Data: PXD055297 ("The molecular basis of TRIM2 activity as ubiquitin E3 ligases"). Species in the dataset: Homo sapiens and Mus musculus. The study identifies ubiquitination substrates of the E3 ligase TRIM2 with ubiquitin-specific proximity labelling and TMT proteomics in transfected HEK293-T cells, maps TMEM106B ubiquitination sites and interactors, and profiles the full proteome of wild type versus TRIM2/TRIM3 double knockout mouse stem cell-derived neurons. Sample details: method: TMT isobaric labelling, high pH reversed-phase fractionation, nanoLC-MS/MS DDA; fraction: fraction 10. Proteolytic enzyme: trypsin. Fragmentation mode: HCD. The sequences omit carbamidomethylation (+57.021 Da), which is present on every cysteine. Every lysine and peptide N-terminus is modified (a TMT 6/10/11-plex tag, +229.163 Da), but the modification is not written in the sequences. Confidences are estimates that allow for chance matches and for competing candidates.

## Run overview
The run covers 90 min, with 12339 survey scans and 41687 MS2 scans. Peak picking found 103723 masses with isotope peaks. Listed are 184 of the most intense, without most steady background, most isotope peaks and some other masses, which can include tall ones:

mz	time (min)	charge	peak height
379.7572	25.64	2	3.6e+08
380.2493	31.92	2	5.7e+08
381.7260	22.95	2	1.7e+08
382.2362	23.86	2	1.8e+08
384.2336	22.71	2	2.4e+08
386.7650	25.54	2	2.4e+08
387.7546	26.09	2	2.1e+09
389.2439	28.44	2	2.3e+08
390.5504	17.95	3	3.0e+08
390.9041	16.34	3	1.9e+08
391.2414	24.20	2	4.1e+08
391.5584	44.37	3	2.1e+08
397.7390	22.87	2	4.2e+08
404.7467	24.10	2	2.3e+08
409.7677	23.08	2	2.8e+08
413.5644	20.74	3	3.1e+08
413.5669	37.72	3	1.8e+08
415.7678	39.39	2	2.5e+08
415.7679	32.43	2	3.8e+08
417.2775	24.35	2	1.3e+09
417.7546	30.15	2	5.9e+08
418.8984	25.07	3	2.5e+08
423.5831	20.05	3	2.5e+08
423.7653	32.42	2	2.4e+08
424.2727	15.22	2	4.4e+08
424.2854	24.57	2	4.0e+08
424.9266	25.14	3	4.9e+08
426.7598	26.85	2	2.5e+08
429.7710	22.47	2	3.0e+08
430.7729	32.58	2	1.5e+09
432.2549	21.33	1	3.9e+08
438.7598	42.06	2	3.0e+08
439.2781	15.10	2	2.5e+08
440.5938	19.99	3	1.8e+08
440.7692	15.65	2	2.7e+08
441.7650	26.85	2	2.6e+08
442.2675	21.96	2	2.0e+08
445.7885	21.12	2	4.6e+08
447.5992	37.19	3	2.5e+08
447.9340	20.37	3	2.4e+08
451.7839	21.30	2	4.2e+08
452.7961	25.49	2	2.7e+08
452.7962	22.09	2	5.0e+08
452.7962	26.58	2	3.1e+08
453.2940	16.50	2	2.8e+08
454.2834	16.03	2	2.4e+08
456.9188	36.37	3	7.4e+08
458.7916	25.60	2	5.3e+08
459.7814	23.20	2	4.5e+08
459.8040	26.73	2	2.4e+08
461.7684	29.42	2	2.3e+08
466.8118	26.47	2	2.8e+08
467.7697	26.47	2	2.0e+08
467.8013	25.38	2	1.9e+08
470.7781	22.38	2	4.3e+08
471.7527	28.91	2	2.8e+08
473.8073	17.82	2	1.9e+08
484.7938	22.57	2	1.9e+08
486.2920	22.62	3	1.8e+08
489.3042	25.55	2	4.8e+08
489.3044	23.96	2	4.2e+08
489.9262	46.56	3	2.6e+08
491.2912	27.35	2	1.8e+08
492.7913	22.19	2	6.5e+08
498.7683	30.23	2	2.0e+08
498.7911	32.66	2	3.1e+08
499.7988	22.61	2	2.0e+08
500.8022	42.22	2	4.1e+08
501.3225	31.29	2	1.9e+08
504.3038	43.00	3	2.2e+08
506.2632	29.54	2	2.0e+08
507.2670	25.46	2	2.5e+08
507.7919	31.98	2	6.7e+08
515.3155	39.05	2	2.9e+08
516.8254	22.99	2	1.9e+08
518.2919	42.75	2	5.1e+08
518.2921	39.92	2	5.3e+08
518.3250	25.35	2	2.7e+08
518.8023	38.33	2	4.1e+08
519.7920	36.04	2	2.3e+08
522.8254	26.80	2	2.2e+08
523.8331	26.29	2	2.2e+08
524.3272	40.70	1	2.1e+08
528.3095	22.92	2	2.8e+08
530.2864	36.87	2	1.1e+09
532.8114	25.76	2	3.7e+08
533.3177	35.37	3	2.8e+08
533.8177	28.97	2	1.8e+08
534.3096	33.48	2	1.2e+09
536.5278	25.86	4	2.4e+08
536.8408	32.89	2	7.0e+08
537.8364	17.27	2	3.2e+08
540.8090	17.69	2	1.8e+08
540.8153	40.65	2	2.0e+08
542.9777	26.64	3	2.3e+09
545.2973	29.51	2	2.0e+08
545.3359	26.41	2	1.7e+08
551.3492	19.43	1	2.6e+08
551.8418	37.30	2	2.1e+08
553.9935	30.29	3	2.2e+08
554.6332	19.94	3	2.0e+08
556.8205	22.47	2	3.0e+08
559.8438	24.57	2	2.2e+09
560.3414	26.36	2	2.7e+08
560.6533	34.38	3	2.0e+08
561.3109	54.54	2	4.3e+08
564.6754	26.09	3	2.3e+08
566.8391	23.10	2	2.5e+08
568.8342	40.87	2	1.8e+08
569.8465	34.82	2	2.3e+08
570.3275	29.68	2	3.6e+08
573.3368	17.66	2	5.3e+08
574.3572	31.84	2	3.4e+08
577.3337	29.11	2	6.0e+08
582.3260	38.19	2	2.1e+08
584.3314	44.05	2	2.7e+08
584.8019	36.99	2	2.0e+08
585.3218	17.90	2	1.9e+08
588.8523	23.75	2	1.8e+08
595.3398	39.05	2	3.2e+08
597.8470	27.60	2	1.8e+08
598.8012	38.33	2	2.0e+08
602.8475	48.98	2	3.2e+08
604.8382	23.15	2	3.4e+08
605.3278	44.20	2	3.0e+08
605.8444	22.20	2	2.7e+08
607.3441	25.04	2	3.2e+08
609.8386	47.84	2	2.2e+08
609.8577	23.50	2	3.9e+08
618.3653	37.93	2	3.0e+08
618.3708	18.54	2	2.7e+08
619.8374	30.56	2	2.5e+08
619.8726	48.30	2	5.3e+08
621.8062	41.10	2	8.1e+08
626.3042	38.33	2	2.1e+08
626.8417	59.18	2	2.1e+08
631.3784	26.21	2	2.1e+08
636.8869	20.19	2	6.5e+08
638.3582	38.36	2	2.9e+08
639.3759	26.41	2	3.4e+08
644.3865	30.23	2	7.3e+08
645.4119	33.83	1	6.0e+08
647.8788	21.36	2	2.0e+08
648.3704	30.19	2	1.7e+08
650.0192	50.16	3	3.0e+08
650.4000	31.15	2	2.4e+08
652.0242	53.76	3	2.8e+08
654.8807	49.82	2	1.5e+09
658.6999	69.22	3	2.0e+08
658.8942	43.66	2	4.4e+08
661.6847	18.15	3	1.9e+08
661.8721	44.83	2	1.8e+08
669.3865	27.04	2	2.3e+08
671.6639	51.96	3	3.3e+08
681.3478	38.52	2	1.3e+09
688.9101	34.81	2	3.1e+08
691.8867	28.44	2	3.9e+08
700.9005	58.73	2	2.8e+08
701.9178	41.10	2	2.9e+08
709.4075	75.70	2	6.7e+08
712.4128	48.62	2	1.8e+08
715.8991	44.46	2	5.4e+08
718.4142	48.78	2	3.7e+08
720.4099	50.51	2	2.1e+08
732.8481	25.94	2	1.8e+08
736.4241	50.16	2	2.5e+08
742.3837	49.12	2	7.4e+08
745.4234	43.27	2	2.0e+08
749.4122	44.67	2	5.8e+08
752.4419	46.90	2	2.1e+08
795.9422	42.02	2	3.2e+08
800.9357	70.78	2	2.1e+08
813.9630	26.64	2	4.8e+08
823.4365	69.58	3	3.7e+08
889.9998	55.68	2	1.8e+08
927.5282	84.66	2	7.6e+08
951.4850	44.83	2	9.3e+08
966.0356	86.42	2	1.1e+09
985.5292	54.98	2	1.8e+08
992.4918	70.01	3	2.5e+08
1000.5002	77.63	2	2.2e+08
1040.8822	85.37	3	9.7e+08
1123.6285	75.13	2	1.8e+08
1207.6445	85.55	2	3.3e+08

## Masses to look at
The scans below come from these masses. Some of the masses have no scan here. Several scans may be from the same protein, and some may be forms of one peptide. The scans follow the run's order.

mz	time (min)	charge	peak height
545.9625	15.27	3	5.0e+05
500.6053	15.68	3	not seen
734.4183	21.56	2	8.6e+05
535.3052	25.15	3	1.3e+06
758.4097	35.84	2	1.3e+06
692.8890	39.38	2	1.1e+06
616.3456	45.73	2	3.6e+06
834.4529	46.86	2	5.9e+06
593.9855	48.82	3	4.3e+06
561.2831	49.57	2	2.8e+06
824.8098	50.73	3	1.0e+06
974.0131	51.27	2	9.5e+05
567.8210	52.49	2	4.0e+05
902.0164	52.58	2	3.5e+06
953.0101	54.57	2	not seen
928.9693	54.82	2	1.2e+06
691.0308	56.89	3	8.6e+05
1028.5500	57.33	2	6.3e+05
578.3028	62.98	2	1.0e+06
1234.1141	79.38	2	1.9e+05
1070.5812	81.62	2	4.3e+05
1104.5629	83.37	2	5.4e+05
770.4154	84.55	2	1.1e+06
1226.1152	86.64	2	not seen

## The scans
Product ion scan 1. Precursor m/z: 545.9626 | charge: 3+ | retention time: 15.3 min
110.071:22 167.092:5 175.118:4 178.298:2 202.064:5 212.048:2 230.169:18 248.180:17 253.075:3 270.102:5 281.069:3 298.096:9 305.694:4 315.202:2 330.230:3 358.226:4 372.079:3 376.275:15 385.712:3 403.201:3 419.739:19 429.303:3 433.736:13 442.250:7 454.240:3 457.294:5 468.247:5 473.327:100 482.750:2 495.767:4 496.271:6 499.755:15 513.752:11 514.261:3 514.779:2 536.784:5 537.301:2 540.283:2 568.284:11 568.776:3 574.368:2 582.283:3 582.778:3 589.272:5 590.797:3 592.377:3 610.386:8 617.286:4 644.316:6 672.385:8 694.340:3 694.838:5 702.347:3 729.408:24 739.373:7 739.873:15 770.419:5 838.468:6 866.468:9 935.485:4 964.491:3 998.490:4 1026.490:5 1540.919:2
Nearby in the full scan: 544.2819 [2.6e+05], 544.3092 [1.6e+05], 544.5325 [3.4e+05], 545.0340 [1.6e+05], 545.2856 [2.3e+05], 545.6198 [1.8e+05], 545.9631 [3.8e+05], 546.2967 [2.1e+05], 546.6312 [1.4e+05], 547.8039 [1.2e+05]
Match: GAVSQGHCHPK
Conf.: 99%
Source protein: Ornithine aminotransferase, mitochondrial (Oat, P29758)
Matched peaks:
  473.327 y2
  729.408 b6
  110.071 H immonium
  230.169 cleaved tag
  376.275 y1
  433.736 b7(2+)
  513.752 b8(2+)
  866.468 b7
  298.096 int HC
  610.386 y3
  672.385 b5
  838.468 a7
  770.419 y4
  1026.490 b8
  457.294 b3
  270.102 int HC-CO
  358.226 b2
  305.694 y3(2+)
  330.230 a2
  964.491 y6
  385.712 y4(2+)
  592.377 y3-H2O
  429.303 a3
  454.240 y5(2+)
  582.283 b9(2+)
  540.283 parent-NH3(3+)
  482.750 y6(2+)

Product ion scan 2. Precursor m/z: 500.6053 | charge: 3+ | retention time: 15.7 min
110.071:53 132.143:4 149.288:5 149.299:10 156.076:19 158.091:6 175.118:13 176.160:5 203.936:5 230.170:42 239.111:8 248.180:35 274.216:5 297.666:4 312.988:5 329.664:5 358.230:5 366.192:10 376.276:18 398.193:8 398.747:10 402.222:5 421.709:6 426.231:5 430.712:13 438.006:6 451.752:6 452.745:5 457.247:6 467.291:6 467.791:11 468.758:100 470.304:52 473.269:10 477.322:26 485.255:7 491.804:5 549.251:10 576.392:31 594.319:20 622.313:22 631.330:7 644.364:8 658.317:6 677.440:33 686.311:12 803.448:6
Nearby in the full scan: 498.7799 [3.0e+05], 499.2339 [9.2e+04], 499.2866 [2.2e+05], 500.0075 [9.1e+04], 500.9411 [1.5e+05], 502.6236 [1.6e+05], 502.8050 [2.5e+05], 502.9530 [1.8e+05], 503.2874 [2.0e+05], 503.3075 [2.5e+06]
Match: DGM(ox)HHTVTK
Conf.: 99%
Source protein: TATA-binding protein-associated factor 172 (BTAF1, O14981, Homo sapiens)
Matched peaks:
  110.071 H immonium
  230.170 cleaved tag
  677.440 y4
  576.392 y3
  477.322 y2
  622.313 b4-CH4SO
  376.276 y1
  686.311 b4
  398.747 y5-H2O(2+)
  549.251 b3
  485.255 b3-CH4SO
  658.317 a4
  402.222 b2

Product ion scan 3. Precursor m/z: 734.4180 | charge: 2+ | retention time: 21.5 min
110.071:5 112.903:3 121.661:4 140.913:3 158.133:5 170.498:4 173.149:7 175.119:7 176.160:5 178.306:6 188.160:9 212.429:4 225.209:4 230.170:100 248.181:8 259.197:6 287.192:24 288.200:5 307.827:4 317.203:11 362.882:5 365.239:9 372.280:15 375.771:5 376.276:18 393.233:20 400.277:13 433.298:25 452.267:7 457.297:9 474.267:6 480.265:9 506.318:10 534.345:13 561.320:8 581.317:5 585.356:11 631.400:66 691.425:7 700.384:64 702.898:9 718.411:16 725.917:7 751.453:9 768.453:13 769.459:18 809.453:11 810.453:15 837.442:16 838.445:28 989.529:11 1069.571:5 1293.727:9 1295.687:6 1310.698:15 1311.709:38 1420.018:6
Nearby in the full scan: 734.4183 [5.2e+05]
Match: GIGQDHPTGK
Conf.: 99%
Source protein: Heat shock 70 kDa protein 14 (Hspa14, Q99M31)
Matched peaks:
  230.170 cleaved tag
  631.400 y4
  700.384 b5
  433.298 y2
  287.192 b1
  376.276 y1
  837.442 b6
  372.280 a2
  534.345 y3
  400.277 b2
  768.453 y5
  809.453 a6
  585.356 b4
  457.297 b3
  259.197 a1
  110.071 H immonium

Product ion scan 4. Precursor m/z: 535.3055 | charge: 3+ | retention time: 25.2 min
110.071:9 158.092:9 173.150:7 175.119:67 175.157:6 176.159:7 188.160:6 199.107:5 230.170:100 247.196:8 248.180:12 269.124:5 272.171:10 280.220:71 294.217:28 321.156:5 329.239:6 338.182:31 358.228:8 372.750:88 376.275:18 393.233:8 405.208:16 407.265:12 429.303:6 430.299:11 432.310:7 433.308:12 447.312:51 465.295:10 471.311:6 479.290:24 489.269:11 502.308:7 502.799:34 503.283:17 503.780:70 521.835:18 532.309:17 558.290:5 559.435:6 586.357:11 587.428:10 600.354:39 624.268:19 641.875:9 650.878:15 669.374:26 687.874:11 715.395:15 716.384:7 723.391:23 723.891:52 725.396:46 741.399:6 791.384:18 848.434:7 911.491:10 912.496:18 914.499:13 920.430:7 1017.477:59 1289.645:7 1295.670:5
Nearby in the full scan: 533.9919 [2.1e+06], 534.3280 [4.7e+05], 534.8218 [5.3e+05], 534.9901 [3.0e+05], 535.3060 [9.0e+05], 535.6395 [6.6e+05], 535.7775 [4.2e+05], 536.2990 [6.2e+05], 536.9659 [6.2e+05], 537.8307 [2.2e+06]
Match: KPEGSLETER
Conf.: 99%
Source protein: Paralemmin-3 (Palm3, A2TJV2)
Matched peaks:
  230.170 cleaved tag
  175.119 y1
  1017.477 y9
  600.354 b7(2+)
  294.217 b1(2+)
  479.290 b5(2+)
  791.384 y7
  405.208 y3
  715.395 b9(2+)
  650.878 b8(2+)
  407.265 b3(2+)
  587.428 b1
  641.875 b8-H2O(2+)
  158.092 y1-NH3
  920.430 y8
  559.435 a1

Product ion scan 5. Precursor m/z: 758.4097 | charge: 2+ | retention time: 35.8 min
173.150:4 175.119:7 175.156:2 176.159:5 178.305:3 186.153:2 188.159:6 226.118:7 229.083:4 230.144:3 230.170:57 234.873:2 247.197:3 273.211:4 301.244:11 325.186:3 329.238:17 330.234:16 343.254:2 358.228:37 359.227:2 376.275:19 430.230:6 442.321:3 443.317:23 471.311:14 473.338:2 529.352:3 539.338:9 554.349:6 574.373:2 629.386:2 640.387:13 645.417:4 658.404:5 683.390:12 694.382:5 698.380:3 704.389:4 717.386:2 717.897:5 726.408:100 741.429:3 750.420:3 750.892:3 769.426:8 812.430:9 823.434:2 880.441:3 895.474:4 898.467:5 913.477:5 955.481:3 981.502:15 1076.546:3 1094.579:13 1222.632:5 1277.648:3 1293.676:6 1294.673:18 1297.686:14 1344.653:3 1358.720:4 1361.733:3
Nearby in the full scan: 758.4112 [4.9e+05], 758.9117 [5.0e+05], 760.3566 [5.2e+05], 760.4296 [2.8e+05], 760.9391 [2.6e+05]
Match: QIM(ox)EETYK
Conf.: 99%
Source protein: Integrator complex subunit 4 (Ints4, Q8CIM8)
Matched peaks:
  726.408 parent-CH4SO(2+)
  230.170 cleaved tag
  358.228 b1
  443.317 a2
  376.275 y1
  330.234 a1
  981.502 y6-CH4SO
  471.311 b2
  640.387 y3
  683.390 b4-CH4SO
  539.338 y2
  812.430 b5-CH4SO
  769.426 y4
  554.349 b3-CH4SO
  913.477 b6-CH4SO
  898.467 y5
  1076.546 b7-CH4SO

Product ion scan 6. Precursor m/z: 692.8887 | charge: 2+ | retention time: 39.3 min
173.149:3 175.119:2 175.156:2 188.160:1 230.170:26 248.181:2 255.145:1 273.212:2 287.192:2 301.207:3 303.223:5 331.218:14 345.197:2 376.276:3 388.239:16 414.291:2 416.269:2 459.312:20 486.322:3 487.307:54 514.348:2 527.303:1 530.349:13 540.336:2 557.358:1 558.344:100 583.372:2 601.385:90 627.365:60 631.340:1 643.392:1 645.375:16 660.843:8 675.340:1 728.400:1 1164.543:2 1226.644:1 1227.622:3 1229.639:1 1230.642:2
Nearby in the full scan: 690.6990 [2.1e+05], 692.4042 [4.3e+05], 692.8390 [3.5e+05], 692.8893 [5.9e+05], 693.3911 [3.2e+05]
Match: none found

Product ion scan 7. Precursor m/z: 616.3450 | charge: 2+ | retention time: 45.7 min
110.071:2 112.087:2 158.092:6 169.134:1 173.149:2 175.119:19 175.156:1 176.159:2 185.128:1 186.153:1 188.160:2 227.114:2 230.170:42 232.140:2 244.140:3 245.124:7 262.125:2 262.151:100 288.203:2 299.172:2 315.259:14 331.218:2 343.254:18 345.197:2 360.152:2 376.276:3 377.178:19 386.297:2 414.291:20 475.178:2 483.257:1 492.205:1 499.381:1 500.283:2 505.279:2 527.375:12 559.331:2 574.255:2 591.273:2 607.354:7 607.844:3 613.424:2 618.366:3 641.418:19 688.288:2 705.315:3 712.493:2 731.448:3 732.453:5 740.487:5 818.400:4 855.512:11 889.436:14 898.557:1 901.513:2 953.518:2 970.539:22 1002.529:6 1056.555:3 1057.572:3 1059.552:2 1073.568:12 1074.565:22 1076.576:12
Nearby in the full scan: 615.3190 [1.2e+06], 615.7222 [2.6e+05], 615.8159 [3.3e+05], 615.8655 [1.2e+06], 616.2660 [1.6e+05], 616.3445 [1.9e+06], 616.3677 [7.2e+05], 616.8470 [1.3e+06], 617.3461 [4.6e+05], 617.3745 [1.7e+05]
Match: IALNVDDSR
Conf.: 99%
Source protein: Protein kinase C epsilon type (Prkce, P16054)
Matched peaks:
  262.151 y2
  230.170 cleaved tag
  970.539 b7
  414.291 b2
  377.178 y3
  641.418 b4
  175.119 y1
  343.254 b1
  315.259 a1
  889.436 y8
  527.375 b3
  855.512 b6
  245.124 y2-NH3
  158.092 y1-NH3
  740.487 b5
  818.400 y7
  1057.572 b8
  705.315 y6
  244.140 y2-H2O
  299.172 int ALN
  386.297 a2
  360.152 y3-NH3
  112.087 R-NH3 immonium
  688.288 y6-NH3
  712.493 a5
  591.273 y5
  475.178 y4-NH3
  953.518 b7-NH3
  613.424 a4
  499.381 a3
  185.128 int AL
  492.205 y4

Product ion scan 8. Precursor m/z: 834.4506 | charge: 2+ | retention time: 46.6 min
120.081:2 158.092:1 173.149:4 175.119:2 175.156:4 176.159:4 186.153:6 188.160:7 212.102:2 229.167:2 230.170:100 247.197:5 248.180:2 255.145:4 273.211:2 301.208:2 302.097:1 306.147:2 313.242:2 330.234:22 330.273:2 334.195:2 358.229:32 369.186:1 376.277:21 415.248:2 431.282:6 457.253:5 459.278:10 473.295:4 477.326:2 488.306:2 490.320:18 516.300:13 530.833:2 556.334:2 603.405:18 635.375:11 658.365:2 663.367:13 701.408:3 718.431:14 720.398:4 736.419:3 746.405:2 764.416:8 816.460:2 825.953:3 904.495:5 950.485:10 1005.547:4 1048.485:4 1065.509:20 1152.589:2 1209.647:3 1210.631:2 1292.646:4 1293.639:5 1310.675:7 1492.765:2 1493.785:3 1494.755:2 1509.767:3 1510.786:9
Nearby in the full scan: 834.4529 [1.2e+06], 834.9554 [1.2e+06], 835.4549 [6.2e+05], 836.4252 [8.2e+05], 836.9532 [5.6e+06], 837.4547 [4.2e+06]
Match: QTGFTADDINK
Conf.: 99%
Source protein: Heat shock 70 kDa protein 14 (Hspa14, Q99M31)
Matched peaks:
  230.170 cleaved tag
  358.229 b1
  330.234 a1
  376.277 y1
  1065.509 b8
  603.405 y3
  490.320 y2
  718.431 y4
  516.300 b3
  663.367 b4
  635.375 a4
  950.485 b7
  459.278 b2
  764.416 b5
  1310.675 y10
  431.282 a2
  904.495 y6
  1293.639 b10+i
  1292.646 b10
  1048.485 b8-NH3
  1005.547 y7
  473.295 y2-NH3
  701.408 y4-NH3
  736.419 a5
  120.081 F immonium
  488.306 a3
  746.405 b5-H2O
  306.147 int TGF
  302.097 int ADD

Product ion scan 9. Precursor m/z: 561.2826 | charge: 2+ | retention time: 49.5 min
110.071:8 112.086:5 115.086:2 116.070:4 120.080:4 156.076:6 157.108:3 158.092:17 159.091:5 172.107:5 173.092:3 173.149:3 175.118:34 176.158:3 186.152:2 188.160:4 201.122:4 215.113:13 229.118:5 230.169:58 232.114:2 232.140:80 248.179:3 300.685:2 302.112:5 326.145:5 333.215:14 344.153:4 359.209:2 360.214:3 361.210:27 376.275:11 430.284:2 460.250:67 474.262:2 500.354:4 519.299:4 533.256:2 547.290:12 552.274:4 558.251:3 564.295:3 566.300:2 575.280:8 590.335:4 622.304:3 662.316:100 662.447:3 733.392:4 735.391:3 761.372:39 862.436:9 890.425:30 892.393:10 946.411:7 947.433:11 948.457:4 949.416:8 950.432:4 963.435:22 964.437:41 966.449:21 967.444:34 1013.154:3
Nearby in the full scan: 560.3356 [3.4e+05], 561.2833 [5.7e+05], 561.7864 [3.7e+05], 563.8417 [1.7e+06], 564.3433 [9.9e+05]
Match: MWDVEGR
Conf.: 99%
Source protein: Ornithine aminotransferase, mitochondrial (Oat, P29758)
Matched peaks:
  662.316 b3
  232.140 y2
  460.250 y4
  230.169 cleaved tag
  175.118 y1
  890.425 b5
  361.210 b1
  158.092 y1-NH3
  333.215 a1
  215.113 y2-NH3
  547.290 b2
  862.436 a5
  575.280 y5
  302.112 int WD
  159.091 W immonium
  112.086 R-NH3 immonium
  229.118 int VE
  344.153 y3-NH3
  519.299 a2
  201.122 int VE-CO
  552.274 parent-H2O(2+)
  558.251 y5-NH3
  157.108 y1-H2O

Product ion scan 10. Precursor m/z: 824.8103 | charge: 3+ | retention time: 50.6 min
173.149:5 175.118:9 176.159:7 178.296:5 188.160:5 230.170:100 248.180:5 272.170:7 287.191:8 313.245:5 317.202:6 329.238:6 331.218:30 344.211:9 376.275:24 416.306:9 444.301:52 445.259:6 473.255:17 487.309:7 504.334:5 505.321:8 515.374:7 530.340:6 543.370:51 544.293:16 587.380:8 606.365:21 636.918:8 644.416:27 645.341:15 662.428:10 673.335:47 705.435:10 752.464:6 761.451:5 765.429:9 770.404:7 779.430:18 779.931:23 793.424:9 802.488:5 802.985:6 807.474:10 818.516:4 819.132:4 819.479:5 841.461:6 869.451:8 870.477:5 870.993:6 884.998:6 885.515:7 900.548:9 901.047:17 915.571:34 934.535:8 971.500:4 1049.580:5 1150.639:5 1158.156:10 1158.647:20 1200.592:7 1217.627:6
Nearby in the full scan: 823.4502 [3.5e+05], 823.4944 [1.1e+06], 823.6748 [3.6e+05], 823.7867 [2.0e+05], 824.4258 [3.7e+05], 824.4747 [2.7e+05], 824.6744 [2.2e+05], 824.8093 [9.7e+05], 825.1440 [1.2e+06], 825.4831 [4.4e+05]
Match: GGEAEPVTTEKPLVTEK
Conf.: 99%
Source protein: Paralemmin-3 (Palm3, A2TJV2)
Matched peaks:
  230.170 cleaved tag
  673.335 b5
  915.571 y6
  376.275 y1
  779.931 b11(2+)+i
  606.365 y3
  779.430 b11(2+)
  901.047 y12(2+)+i
  473.255 b3
  544.293 b4
  645.341 a5
  705.435 y4
  344.211 b2
  900.548 y12(2+)
  287.191 b1
  505.321 y2
  636.918 y7(2+)
  869.451 b7
  487.309 y2-H2O
  1200.592 b10
  841.461 a7
  445.259 a3
  802.985 y10(2+)+i
  802.488 y10(2+)
  819.132 parent-NH3(3+)
  818.516 y5

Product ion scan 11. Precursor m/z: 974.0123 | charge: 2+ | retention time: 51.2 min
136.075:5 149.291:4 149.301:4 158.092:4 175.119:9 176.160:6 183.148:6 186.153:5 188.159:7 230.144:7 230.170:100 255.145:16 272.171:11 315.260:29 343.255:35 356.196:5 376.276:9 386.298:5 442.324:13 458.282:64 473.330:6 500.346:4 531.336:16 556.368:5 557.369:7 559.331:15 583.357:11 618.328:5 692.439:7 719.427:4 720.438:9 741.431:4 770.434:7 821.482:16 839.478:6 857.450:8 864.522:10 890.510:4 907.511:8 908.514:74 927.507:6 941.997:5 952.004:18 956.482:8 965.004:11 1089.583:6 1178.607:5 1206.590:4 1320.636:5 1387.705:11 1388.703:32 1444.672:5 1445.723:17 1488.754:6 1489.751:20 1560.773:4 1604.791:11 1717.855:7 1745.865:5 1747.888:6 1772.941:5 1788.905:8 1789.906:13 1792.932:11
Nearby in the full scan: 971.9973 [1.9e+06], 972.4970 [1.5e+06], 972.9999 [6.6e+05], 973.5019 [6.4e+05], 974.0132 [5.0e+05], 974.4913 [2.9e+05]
Match: LDTPNSYGQGTPITPR via the M+1 peak
Conf.: 85%
Other contenders: LDTPNSYGQGTPLTPR via the M+1 peak 10%
Mass alone cannot separate the I and L versions.
Source protein: Histone-lysine N-methyltransferase SETD1B (Setd1b, Q8CFT2)
Matched peaks for the first candidate:
  230.170 cleaved tag
  458.282 b2
  343.255 b1
  1388.703 y13+i
  315.260 a1
  1489.751 y14+i
  255.145 y2-NH3
  531.336 a3
  559.331 b3
  272.171 y2
  965.004 parent-NH3(2+)
  1387.705 y13
  583.357 y5
  175.119 y1
  857.450 b6
  770.434 b5
  1488.754 y14
  1089.583 y10
  356.196 y3-NH3
  136.075 Y immonium
  741.431 y7
  158.092 y1-NH3

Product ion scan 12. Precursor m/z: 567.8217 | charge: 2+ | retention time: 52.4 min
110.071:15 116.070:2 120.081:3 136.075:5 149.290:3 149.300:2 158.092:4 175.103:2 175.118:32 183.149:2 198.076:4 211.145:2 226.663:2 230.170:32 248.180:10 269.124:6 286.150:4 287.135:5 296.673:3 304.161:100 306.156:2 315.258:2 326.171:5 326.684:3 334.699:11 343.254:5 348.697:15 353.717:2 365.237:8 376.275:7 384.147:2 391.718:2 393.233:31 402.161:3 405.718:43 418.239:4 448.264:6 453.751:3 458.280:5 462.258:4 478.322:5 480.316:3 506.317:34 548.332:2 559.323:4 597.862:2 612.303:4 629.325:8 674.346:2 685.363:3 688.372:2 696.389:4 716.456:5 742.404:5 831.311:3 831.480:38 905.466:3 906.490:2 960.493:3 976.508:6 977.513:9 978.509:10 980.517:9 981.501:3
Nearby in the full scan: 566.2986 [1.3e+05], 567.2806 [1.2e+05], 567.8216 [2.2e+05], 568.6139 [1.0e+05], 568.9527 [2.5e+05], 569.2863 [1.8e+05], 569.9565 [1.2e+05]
Match: YLPLDER
Conf.: 90%
Source protein: Arachidonate--CoA ligase (Slc27a1, Q3TN26)
Matched peaks:
  304.161 y2
  831.480 b5
  506.317 b2
  175.118 y1
  230.170 cleaved tag
  393.233 b1
  365.237 a1
  629.325 y5
  326.171 int PLD
  742.404 y6
  478.322 a2
  287.135 y2-NH3
  716.456 b4
  136.075 Y immonium
  286.150 y2-H2O
  612.303 y5-NH3
  158.092 y1-NH3
  402.161 y3-NH3
  211.145 int LP
  183.149 int LP-CO

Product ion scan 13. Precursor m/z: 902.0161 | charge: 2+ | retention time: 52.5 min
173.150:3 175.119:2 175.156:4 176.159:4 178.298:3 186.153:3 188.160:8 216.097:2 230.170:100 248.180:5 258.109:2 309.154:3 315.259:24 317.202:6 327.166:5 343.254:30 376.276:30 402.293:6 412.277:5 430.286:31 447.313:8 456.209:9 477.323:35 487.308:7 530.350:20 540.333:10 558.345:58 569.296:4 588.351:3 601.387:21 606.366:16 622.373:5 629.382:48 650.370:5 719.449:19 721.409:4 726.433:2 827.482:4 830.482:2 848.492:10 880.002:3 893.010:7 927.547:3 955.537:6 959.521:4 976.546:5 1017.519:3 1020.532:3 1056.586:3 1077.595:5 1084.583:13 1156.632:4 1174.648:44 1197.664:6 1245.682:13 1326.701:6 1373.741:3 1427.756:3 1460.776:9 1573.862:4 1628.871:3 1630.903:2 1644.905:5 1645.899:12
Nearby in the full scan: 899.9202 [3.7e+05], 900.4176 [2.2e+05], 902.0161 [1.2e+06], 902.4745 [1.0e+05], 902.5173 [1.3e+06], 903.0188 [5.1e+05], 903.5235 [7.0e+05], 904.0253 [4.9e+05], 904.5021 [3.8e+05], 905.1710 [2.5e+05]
Match: LSQAPTQELETK
Conf.: 99%
Source protein: Equilibrative nucleoside transporter 2 (Slc29a2, Q61672)
Matched peaks:
  230.170 cleaved tag
  558.345 b3
  629.382 b4
  1174.648 y8
  477.323 y2
  430.286 b2
  376.276 y1
  343.254 b1
  315.259 a1
  601.387 a4
  530.350 a3
  719.449 y4
  606.366 y3
  1084.583 b8
  1245.682 y9
  848.492 y5
  540.333 b3-H2O
  456.209 int PTQE
  1460.776 y11
  893.010 parent-H2O(2+)
  1197.664 b9
  955.537 b7
  402.293 a2
  1326.701 b10
  976.546 y6
  1077.595 y7
  327.166 int PTQ
  412.277 b2-H2O
  569.296 int PTQEL
  827.482 b6
  959.521 y6-NH3
  1156.632 y8-H2O
  309.154 int PTQ-H2O
  1056.586 a8
  1373.741 y10
  1427.756 b11
  588.351 y3-H2O
  927.547 a7
  830.482 y5-H2O
  258.109 int QE
  216.097 int SQ
  726.433 b5

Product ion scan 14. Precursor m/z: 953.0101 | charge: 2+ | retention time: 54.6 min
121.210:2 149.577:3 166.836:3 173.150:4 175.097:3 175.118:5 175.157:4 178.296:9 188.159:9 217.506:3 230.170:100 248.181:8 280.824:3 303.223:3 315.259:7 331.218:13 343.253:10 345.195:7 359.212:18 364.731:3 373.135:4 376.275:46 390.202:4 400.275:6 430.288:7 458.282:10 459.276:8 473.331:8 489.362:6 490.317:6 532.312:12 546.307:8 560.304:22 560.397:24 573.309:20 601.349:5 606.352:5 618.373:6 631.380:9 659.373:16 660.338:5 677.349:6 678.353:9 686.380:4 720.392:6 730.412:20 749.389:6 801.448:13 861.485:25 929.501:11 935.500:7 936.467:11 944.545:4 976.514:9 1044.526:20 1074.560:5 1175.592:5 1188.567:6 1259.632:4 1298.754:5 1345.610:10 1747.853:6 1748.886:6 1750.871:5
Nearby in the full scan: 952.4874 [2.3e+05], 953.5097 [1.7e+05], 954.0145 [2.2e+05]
Match: LGCVAAQN(deam)GEDAIK
Conf.: 99%
Source protein: Protein kinase C epsilon type (Prkce, P16054)
Matched peaks:
  230.170 cleaved tag
  376.275 y1
  861.485 y6
  560.397 y3
  560.304 b3
  730.412 b5
  1044.526 b8
  659.373 b4
  801.448 b6
  532.312 a3
  929.501 b7
  1345.610 b11
  343.253 b1
  631.380 a4
  976.514 y7
  315.259 a1
  489.362 y2
  400.275 b2
  373.135 int GEDA

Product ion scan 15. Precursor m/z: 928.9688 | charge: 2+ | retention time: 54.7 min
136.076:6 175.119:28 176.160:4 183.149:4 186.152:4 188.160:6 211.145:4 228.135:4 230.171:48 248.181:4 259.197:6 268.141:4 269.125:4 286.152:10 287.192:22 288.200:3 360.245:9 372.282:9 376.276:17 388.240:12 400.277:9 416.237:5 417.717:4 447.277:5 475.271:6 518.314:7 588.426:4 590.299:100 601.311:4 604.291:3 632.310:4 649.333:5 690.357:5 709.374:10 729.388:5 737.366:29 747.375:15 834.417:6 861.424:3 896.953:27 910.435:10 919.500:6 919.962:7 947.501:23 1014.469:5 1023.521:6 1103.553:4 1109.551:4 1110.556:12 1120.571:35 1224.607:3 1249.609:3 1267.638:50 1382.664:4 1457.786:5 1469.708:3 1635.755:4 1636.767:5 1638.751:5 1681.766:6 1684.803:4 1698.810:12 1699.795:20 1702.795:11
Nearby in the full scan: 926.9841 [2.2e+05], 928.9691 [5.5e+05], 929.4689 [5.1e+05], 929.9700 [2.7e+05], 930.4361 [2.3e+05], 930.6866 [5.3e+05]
Match: GTSDFPLYGGGSSVQR
Conf.: 99%
Source protein: Alsin (Als2, Q920R0)
Matched peaks:
  590.299 b4
  1267.638 y12
  230.171 cleaved tag
  1120.571 y11
  737.366 b5
  175.119 y1
  947.501 b7
  287.192 b1
  747.375 y8
  1110.556 b8
  388.240 b2
  286.152 y2-NH3
  910.435 y9
  709.374 a5
  360.245 a2
  919.962 parent-H2O(2+)
  259.197 a1
  834.417 b6
  1023.521 y10
  475.271 b3
  136.076 Y immonium
  690.357 y7
  447.277 a3
  1103.553 y11-NH3
  1382.664 y13
  228.135 int VQ
  211.145 int PL
  183.149 int PL-CO
  1224.607 b10
  1469.708 y14

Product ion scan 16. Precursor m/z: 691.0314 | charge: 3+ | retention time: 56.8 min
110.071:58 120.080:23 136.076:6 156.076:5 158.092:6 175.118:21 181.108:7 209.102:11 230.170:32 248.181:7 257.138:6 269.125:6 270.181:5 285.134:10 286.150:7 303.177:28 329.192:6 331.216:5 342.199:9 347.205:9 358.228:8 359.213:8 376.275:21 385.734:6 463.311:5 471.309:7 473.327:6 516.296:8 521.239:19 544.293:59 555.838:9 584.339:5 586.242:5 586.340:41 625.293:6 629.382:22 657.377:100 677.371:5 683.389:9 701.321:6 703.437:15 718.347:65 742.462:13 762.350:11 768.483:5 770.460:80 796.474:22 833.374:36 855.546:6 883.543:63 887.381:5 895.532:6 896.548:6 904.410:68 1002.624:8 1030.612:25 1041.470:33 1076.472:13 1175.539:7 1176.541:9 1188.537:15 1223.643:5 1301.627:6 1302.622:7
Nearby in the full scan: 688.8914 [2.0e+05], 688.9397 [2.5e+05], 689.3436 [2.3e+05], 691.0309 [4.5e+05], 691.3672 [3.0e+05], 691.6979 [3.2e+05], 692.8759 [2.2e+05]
Match: EGQLILFHADGQTEQR
Conf.: 99%
Source protein: N-acetylglucosamine-1-phosphodiester alpha-N-acetylglucosaminidase (Nagpa, Q8BJ48)
Matched peaks:
  657.377 b4
  770.460 b5
  904.410 y8
  718.347 y6
  883.543 b6
  544.293 b3
  110.071 H immonium
  833.374 y7
  1041.470 y9
  230.170 cleaved tag
  303.177 y2
  1030.612 b7
  120.080 F immonium
  629.382 a4
  175.118 y1
  521.239 y9(2+)
  1188.537 y10
  742.462 a5
  209.102 int HA
  285.134 int FH
  359.213 b1
  1002.624 a7
  516.296 a3
  286.150 y2-NH3
  181.108 int HA-CO
  1302.622 y11+i
  257.138 int FH-CO
  158.092 y1-NH3
  1301.627 y11
  701.321 y6-NH3
  855.546 a6
  677.371 b10(2+)
  584.339 b8(2+)
  887.381 y8-NH3
  331.216 a1

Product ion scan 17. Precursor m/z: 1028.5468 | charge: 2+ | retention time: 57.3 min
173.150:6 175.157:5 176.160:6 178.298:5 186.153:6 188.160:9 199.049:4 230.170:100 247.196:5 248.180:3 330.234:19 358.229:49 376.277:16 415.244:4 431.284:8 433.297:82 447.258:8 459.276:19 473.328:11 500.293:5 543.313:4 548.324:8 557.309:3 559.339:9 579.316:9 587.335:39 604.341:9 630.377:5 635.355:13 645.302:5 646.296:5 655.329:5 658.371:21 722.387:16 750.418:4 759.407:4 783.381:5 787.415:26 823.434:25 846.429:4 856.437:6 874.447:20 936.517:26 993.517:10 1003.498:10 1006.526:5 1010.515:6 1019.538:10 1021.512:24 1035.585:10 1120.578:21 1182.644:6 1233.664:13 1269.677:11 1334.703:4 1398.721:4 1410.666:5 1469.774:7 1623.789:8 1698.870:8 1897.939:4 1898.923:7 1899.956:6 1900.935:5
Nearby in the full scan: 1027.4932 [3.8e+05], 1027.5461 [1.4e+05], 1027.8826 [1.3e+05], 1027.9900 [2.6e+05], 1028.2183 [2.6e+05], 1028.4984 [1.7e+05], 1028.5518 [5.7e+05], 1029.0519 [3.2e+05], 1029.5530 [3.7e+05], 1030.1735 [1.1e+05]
Match: QTQAESFVLTSSDGK
Conf.: 99%
Source protein: Intraflagellar transport protein 80 homolog (Ift80, Q8K057)
Matched peaks:
  230.170 cleaved tag
  433.297 y2
  358.229 b1
  587.335 b3
  787.415 b5
  936.517 y7
  823.434 y6
  1021.512 b7
  1120.578 b8
  658.371 b4
  874.447 b6
  330.234 a1
  459.276 b2
  722.387 y5
  376.277 y1
  635.355 y4
  1233.664 b9
  1269.677 y10
  1019.538 parent-H2O(2+)
  1035.585 y8
  1003.498 b7-H2O
  993.517 a7
  559.339 a3
  447.258 int SFVL
  548.324 y3
  1623.789 b13
  431.284 a2
  1698.870 y14
  1469.774 y12
  1182.644 y9
  856.437 b6-H2O
  630.377 a4
  1334.703 b10
  1398.721 y11

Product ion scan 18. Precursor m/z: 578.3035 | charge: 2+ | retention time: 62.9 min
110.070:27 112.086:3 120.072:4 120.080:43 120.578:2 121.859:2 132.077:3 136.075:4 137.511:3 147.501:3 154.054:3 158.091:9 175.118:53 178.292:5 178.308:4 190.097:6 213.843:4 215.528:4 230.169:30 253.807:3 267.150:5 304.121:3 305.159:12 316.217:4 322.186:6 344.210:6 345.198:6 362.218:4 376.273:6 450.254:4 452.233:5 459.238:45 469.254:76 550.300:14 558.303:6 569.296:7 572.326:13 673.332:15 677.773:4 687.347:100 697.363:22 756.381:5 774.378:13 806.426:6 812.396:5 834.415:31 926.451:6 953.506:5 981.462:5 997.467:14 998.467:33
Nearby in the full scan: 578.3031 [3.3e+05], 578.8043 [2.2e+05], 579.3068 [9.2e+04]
Match: NDIDFFR
Conf.: 99%
Source protein: TATA-binding protein-associated factor 172 (BTAF1, O14981, Homo sapiens)
Matched peaks:
  687.347 b4
  469.254 y3
  175.118 y1
  459.238 b2
  120.080 F immonium
  834.415 b5
  230.169 cleaved tag
  697.363 y5
  572.326 b3
  305.159 y2-NH3
  158.091 y1-NH3
  569.296 parent-H2O(2+)
  806.426 a5
  322.186 y2
  344.210 b1
  812.396 y6
  316.217 a1
  112.086 R-NH3 immonium

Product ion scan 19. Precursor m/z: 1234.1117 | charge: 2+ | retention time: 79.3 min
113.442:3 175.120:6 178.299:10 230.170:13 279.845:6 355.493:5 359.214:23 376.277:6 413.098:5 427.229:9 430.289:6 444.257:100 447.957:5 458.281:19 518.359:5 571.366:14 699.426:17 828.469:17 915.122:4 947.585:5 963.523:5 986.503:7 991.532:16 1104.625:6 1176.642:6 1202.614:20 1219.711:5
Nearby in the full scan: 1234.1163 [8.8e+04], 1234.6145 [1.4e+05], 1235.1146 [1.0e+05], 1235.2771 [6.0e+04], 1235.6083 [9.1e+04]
Match: EVLQEYIAGADTIM(ox)EDPATR
Conf.: 90%
Source protein: TATA-binding protein-associated factor 172 (BTAF1, O14981, Homo sapiens)
Matched peaks:
  444.257 y4
  359.214 b1
  458.281 b2
  699.426 b4
  828.469 b5
  991.532 b6
  571.366 b3
  230.170 cleaved tag
  427.229 y4-NH3
  175.120 y1
  430.289 a2
  1104.625 b7

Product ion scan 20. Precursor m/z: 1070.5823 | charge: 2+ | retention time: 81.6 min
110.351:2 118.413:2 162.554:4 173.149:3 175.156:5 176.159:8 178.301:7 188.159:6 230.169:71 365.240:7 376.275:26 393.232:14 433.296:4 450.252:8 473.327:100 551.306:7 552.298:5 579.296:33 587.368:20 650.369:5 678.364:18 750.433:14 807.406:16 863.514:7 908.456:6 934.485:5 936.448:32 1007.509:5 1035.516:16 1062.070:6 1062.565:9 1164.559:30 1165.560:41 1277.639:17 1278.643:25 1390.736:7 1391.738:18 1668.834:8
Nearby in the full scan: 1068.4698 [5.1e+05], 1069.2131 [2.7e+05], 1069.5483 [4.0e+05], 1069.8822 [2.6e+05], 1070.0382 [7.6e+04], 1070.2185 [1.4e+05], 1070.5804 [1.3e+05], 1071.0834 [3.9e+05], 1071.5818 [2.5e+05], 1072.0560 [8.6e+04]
Match: YGEVEEVEILYNPK
Conf.: 99%
Source protein: Histone-lysine N-methyltransferase SETD1B (Setd1b, Q8CFT2)
Matched peaks:
  473.327 y2
  230.169 cleaved tag
  1165.560 b8+i
  579.296 b3
  936.448 b6
  1164.559 b8
  376.275 y1
  1278.643 b9+i
  587.368 y3
  678.364 b4
  1277.639 b9
  1035.516 b7
  807.406 b5
  393.232 b1
  750.433 y4
  1062.565 parent-NH3(2+)+i
  450.252 b2
  551.306 a3
  365.240 a1
  1390.736 b10
  863.514 y5
  1062.070 parent-NH3(2+)
  908.456 a6
  650.369 a4

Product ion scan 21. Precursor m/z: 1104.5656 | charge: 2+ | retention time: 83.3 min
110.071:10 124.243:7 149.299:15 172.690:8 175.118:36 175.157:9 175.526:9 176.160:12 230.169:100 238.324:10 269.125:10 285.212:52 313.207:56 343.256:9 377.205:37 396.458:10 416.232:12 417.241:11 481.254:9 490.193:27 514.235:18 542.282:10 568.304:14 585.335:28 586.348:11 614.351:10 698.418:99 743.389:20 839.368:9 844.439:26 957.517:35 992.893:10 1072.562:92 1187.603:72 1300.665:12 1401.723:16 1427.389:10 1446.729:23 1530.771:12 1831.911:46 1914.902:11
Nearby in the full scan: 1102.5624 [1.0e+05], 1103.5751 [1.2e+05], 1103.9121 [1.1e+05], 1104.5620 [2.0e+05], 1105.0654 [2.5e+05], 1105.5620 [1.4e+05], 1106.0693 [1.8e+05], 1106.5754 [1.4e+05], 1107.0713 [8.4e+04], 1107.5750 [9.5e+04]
Match: M(ox)PGFETIPYNDLPALER
Conf.: 99%
Source protein: Ornithine aminotransferase, mitochondrial (Oat, P29758)
Matched peaks:
  230.169 cleaved tag
  698.418 y6
  1072.562 parent-CH4SO(2+)
  1187.603 y10
  1831.911 y16
  377.205 b1
  175.118 y1
  957.517 b7-CH4SO
  585.335 y5
  490.193 int PYND
  844.439 b6-CH4SO
  743.389 b5-CH4SO
  1401.723 y12
  568.304 y5-NH3
  1530.771 y13
  1300.665 y11
  417.241 y3
  614.351 b4-CH4SO

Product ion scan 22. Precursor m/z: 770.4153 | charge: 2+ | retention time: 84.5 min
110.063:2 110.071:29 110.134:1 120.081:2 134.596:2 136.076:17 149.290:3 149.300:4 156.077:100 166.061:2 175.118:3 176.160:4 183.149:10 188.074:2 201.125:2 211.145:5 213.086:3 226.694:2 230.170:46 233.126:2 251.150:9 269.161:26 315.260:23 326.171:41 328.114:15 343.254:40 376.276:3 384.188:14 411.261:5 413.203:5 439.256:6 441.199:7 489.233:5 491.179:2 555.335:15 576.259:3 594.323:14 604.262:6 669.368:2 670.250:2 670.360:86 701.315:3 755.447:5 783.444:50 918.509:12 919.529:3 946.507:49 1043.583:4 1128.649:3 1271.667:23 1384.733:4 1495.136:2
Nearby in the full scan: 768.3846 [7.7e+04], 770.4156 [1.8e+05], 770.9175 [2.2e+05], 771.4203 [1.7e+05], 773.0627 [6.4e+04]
Match: LPDDIYPIDLH
Conf.: 99%
Source protein: Intraflagellar transport protein 80 homolog (Ift80, Q8K057)
Matched peaks:
  156.077 y1
  670.360 b4
  783.444 b5
  946.507 b6
  230.170 cleaved tag
  326.171 int PID
  343.254 b1
  110.071 H immonium
  269.161 y2
  315.260 a1
  1271.667 b9
  136.076 Y immonium
  328.114 int PDD
  555.335 b3
  594.323 y5
  384.188 y3
  918.509 a6
  183.149 int PI-CO
  251.150 y2-H2O
  441.199 int PDDI
  604.262 int PDDIY
  439.256 int PIDL
  755.447 a5
  211.145 int PI
  489.233 int DIYP
  213.086 int PD
  701.315 int PDDIYP

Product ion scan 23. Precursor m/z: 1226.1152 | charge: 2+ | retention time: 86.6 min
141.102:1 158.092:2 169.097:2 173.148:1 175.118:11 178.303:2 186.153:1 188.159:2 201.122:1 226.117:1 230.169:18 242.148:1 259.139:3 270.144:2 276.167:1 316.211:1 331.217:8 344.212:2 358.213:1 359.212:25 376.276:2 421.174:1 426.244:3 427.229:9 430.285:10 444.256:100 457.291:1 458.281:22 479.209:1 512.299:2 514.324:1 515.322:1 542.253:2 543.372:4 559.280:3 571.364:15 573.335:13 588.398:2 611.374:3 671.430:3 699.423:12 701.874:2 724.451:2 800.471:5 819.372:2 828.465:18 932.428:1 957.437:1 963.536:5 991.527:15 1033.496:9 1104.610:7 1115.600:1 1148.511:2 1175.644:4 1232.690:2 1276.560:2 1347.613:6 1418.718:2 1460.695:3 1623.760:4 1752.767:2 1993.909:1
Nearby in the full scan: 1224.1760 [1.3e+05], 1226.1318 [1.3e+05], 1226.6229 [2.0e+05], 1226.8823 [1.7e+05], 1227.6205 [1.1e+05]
Relative to scan 19, the neutral mass is about 15.99 Da lighter. The peaks in common include that scan's b2, b3, b4, b5, b6, b7, y1 and y4.
Match: EVLQEYIAGADTIMEDPATR
Conf.: 99%
Source protein: TATA-binding protein-associated factor 172 (BTAF1, O14981, Homo sapiens)
Matched peaks:
  444.256 y4
  359.212 b1
  458.281 b2
  828.465 b5
  230.169 cleaved tag
  571.364 b3
  991.527 b6
  699.423 b4
  175.118 y1
  430.285 a2
  1033.496 y9
  427.229 y4-NH3
  331.217 a1
  1104.610 b7
  1347.613 y13
  800.471 a5
  963.536 a6
  543.372 a3
  1175.644 b8
  1623.760 y15
  671.430 a4
  1460.695 y14
  259.139 y2-NH3
  426.244 y4-H2O
  559.280 y5
  169.097 int PA
  1276.560 y12
  158.092 y1-NH3
  819.372 y7
  1418.718 b11
  270.144 int PAT
  542.253 y5-NH3
  1148.511 y10
  932.428 y17-NH3(2+)
  276.167 y2
  421.174 int QEY
  141.102 int PA-CO
  242.148 int LQ

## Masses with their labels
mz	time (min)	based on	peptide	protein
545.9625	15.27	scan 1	GAVSQGHCHPK	Oat
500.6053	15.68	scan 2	DGM(ox)HHTVTK	BTAF1
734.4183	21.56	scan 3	GIGQDHPTGK	Hspa14
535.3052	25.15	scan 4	KPEGSLETER	Palm3
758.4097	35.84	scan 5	QIM(ox)EETYK	Ints4
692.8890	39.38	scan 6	not assigned	-
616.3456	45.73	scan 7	IALNVDDSR	Prkce
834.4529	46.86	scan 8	QTGFTADDINK	Hspa14
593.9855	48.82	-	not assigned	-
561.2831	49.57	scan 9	MWDVEGR	Oat
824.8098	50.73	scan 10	GGEAEPVTTEKPLVTEK	Palm3
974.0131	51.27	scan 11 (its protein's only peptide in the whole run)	LDTPNSYGQGTPITPR via the M+1 peak	Setd1b (rests on one peptide)
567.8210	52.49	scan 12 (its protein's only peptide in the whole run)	YLPLDER	Slc27a1 (rests on one peptide)
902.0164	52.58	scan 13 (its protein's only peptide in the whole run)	LSQAPTQELETK	Slc29a2 (rests on one peptide)
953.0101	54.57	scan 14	LGCVAAQN(deam)GEDAIK	Prkce
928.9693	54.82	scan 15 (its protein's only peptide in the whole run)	GTSDFPLYGGGSSVQR	Als2 (rests on one peptide)
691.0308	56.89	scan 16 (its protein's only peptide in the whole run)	EGQLILFHADGQTEQR	Nagpa (rests on one peptide)
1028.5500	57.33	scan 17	QTQAESFVLTSSDGK	Ift80
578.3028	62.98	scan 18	NDIDFFR	BTAF1
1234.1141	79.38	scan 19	EVLQEYIAGADTIM(ox)EDPATR	BTAF1
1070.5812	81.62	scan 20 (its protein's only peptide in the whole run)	YGEVEEVEILYNPK	Setd1b (rests on one peptide)
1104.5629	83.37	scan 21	M(ox)PGFETIPYNDLPALER	Oat
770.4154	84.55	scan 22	LPDDIYPIDLH	Ift80
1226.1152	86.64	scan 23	EVLQEYIAGADTIMEDPATR	BTAF1

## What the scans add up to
- Scans 1, 9 and 21: 3 peptides of Ornithine aminotransferase, mitochondrial (Oat, P29758). These scans cover residues 70-76, 86-96 and 201-217 of its 439 residues.
- Scans 2, 18, 19 and 23: 3 peptides of TATA-binding protein-associated factor 172 (BTAF1, O14981, Homo sapiens). These scans cover residues 651-670, 958-966 and 1388-1394 of its 1849 residues.
- Scans 3 and 8: 2 peptides of Heat shock 70 kDa protein 14 (Hspa14, Q99M31). These scans cover residues 181-190 and 321-331 of its 509 residues.
- Scans 4 and 10: 2 peptides of Paralemmin-3 (Palm3, A2TJV2). These scans cover residues 482-508 of its 734 residues.
- Scans 7 and 14: 2 peptides of Protein kinase C epsilon type (Prkce, P16054). These scans cover residues 42-50 and 650-663 of its 737 residues.
- Scans 11 and 20: 2 peptides of Histone-lysine N-methyltransferase SETD1B (Setd1b, Q8CFT2). These scans cover residues 125-138 and 262-277 of its 1985 residues.
- Scans 17 and 22: 2 peptides of Intraflagellar transport protein 80 homolog (Ift80, Q8K057). These scans cover residues 53-63 and 74-88 of its 777 residues.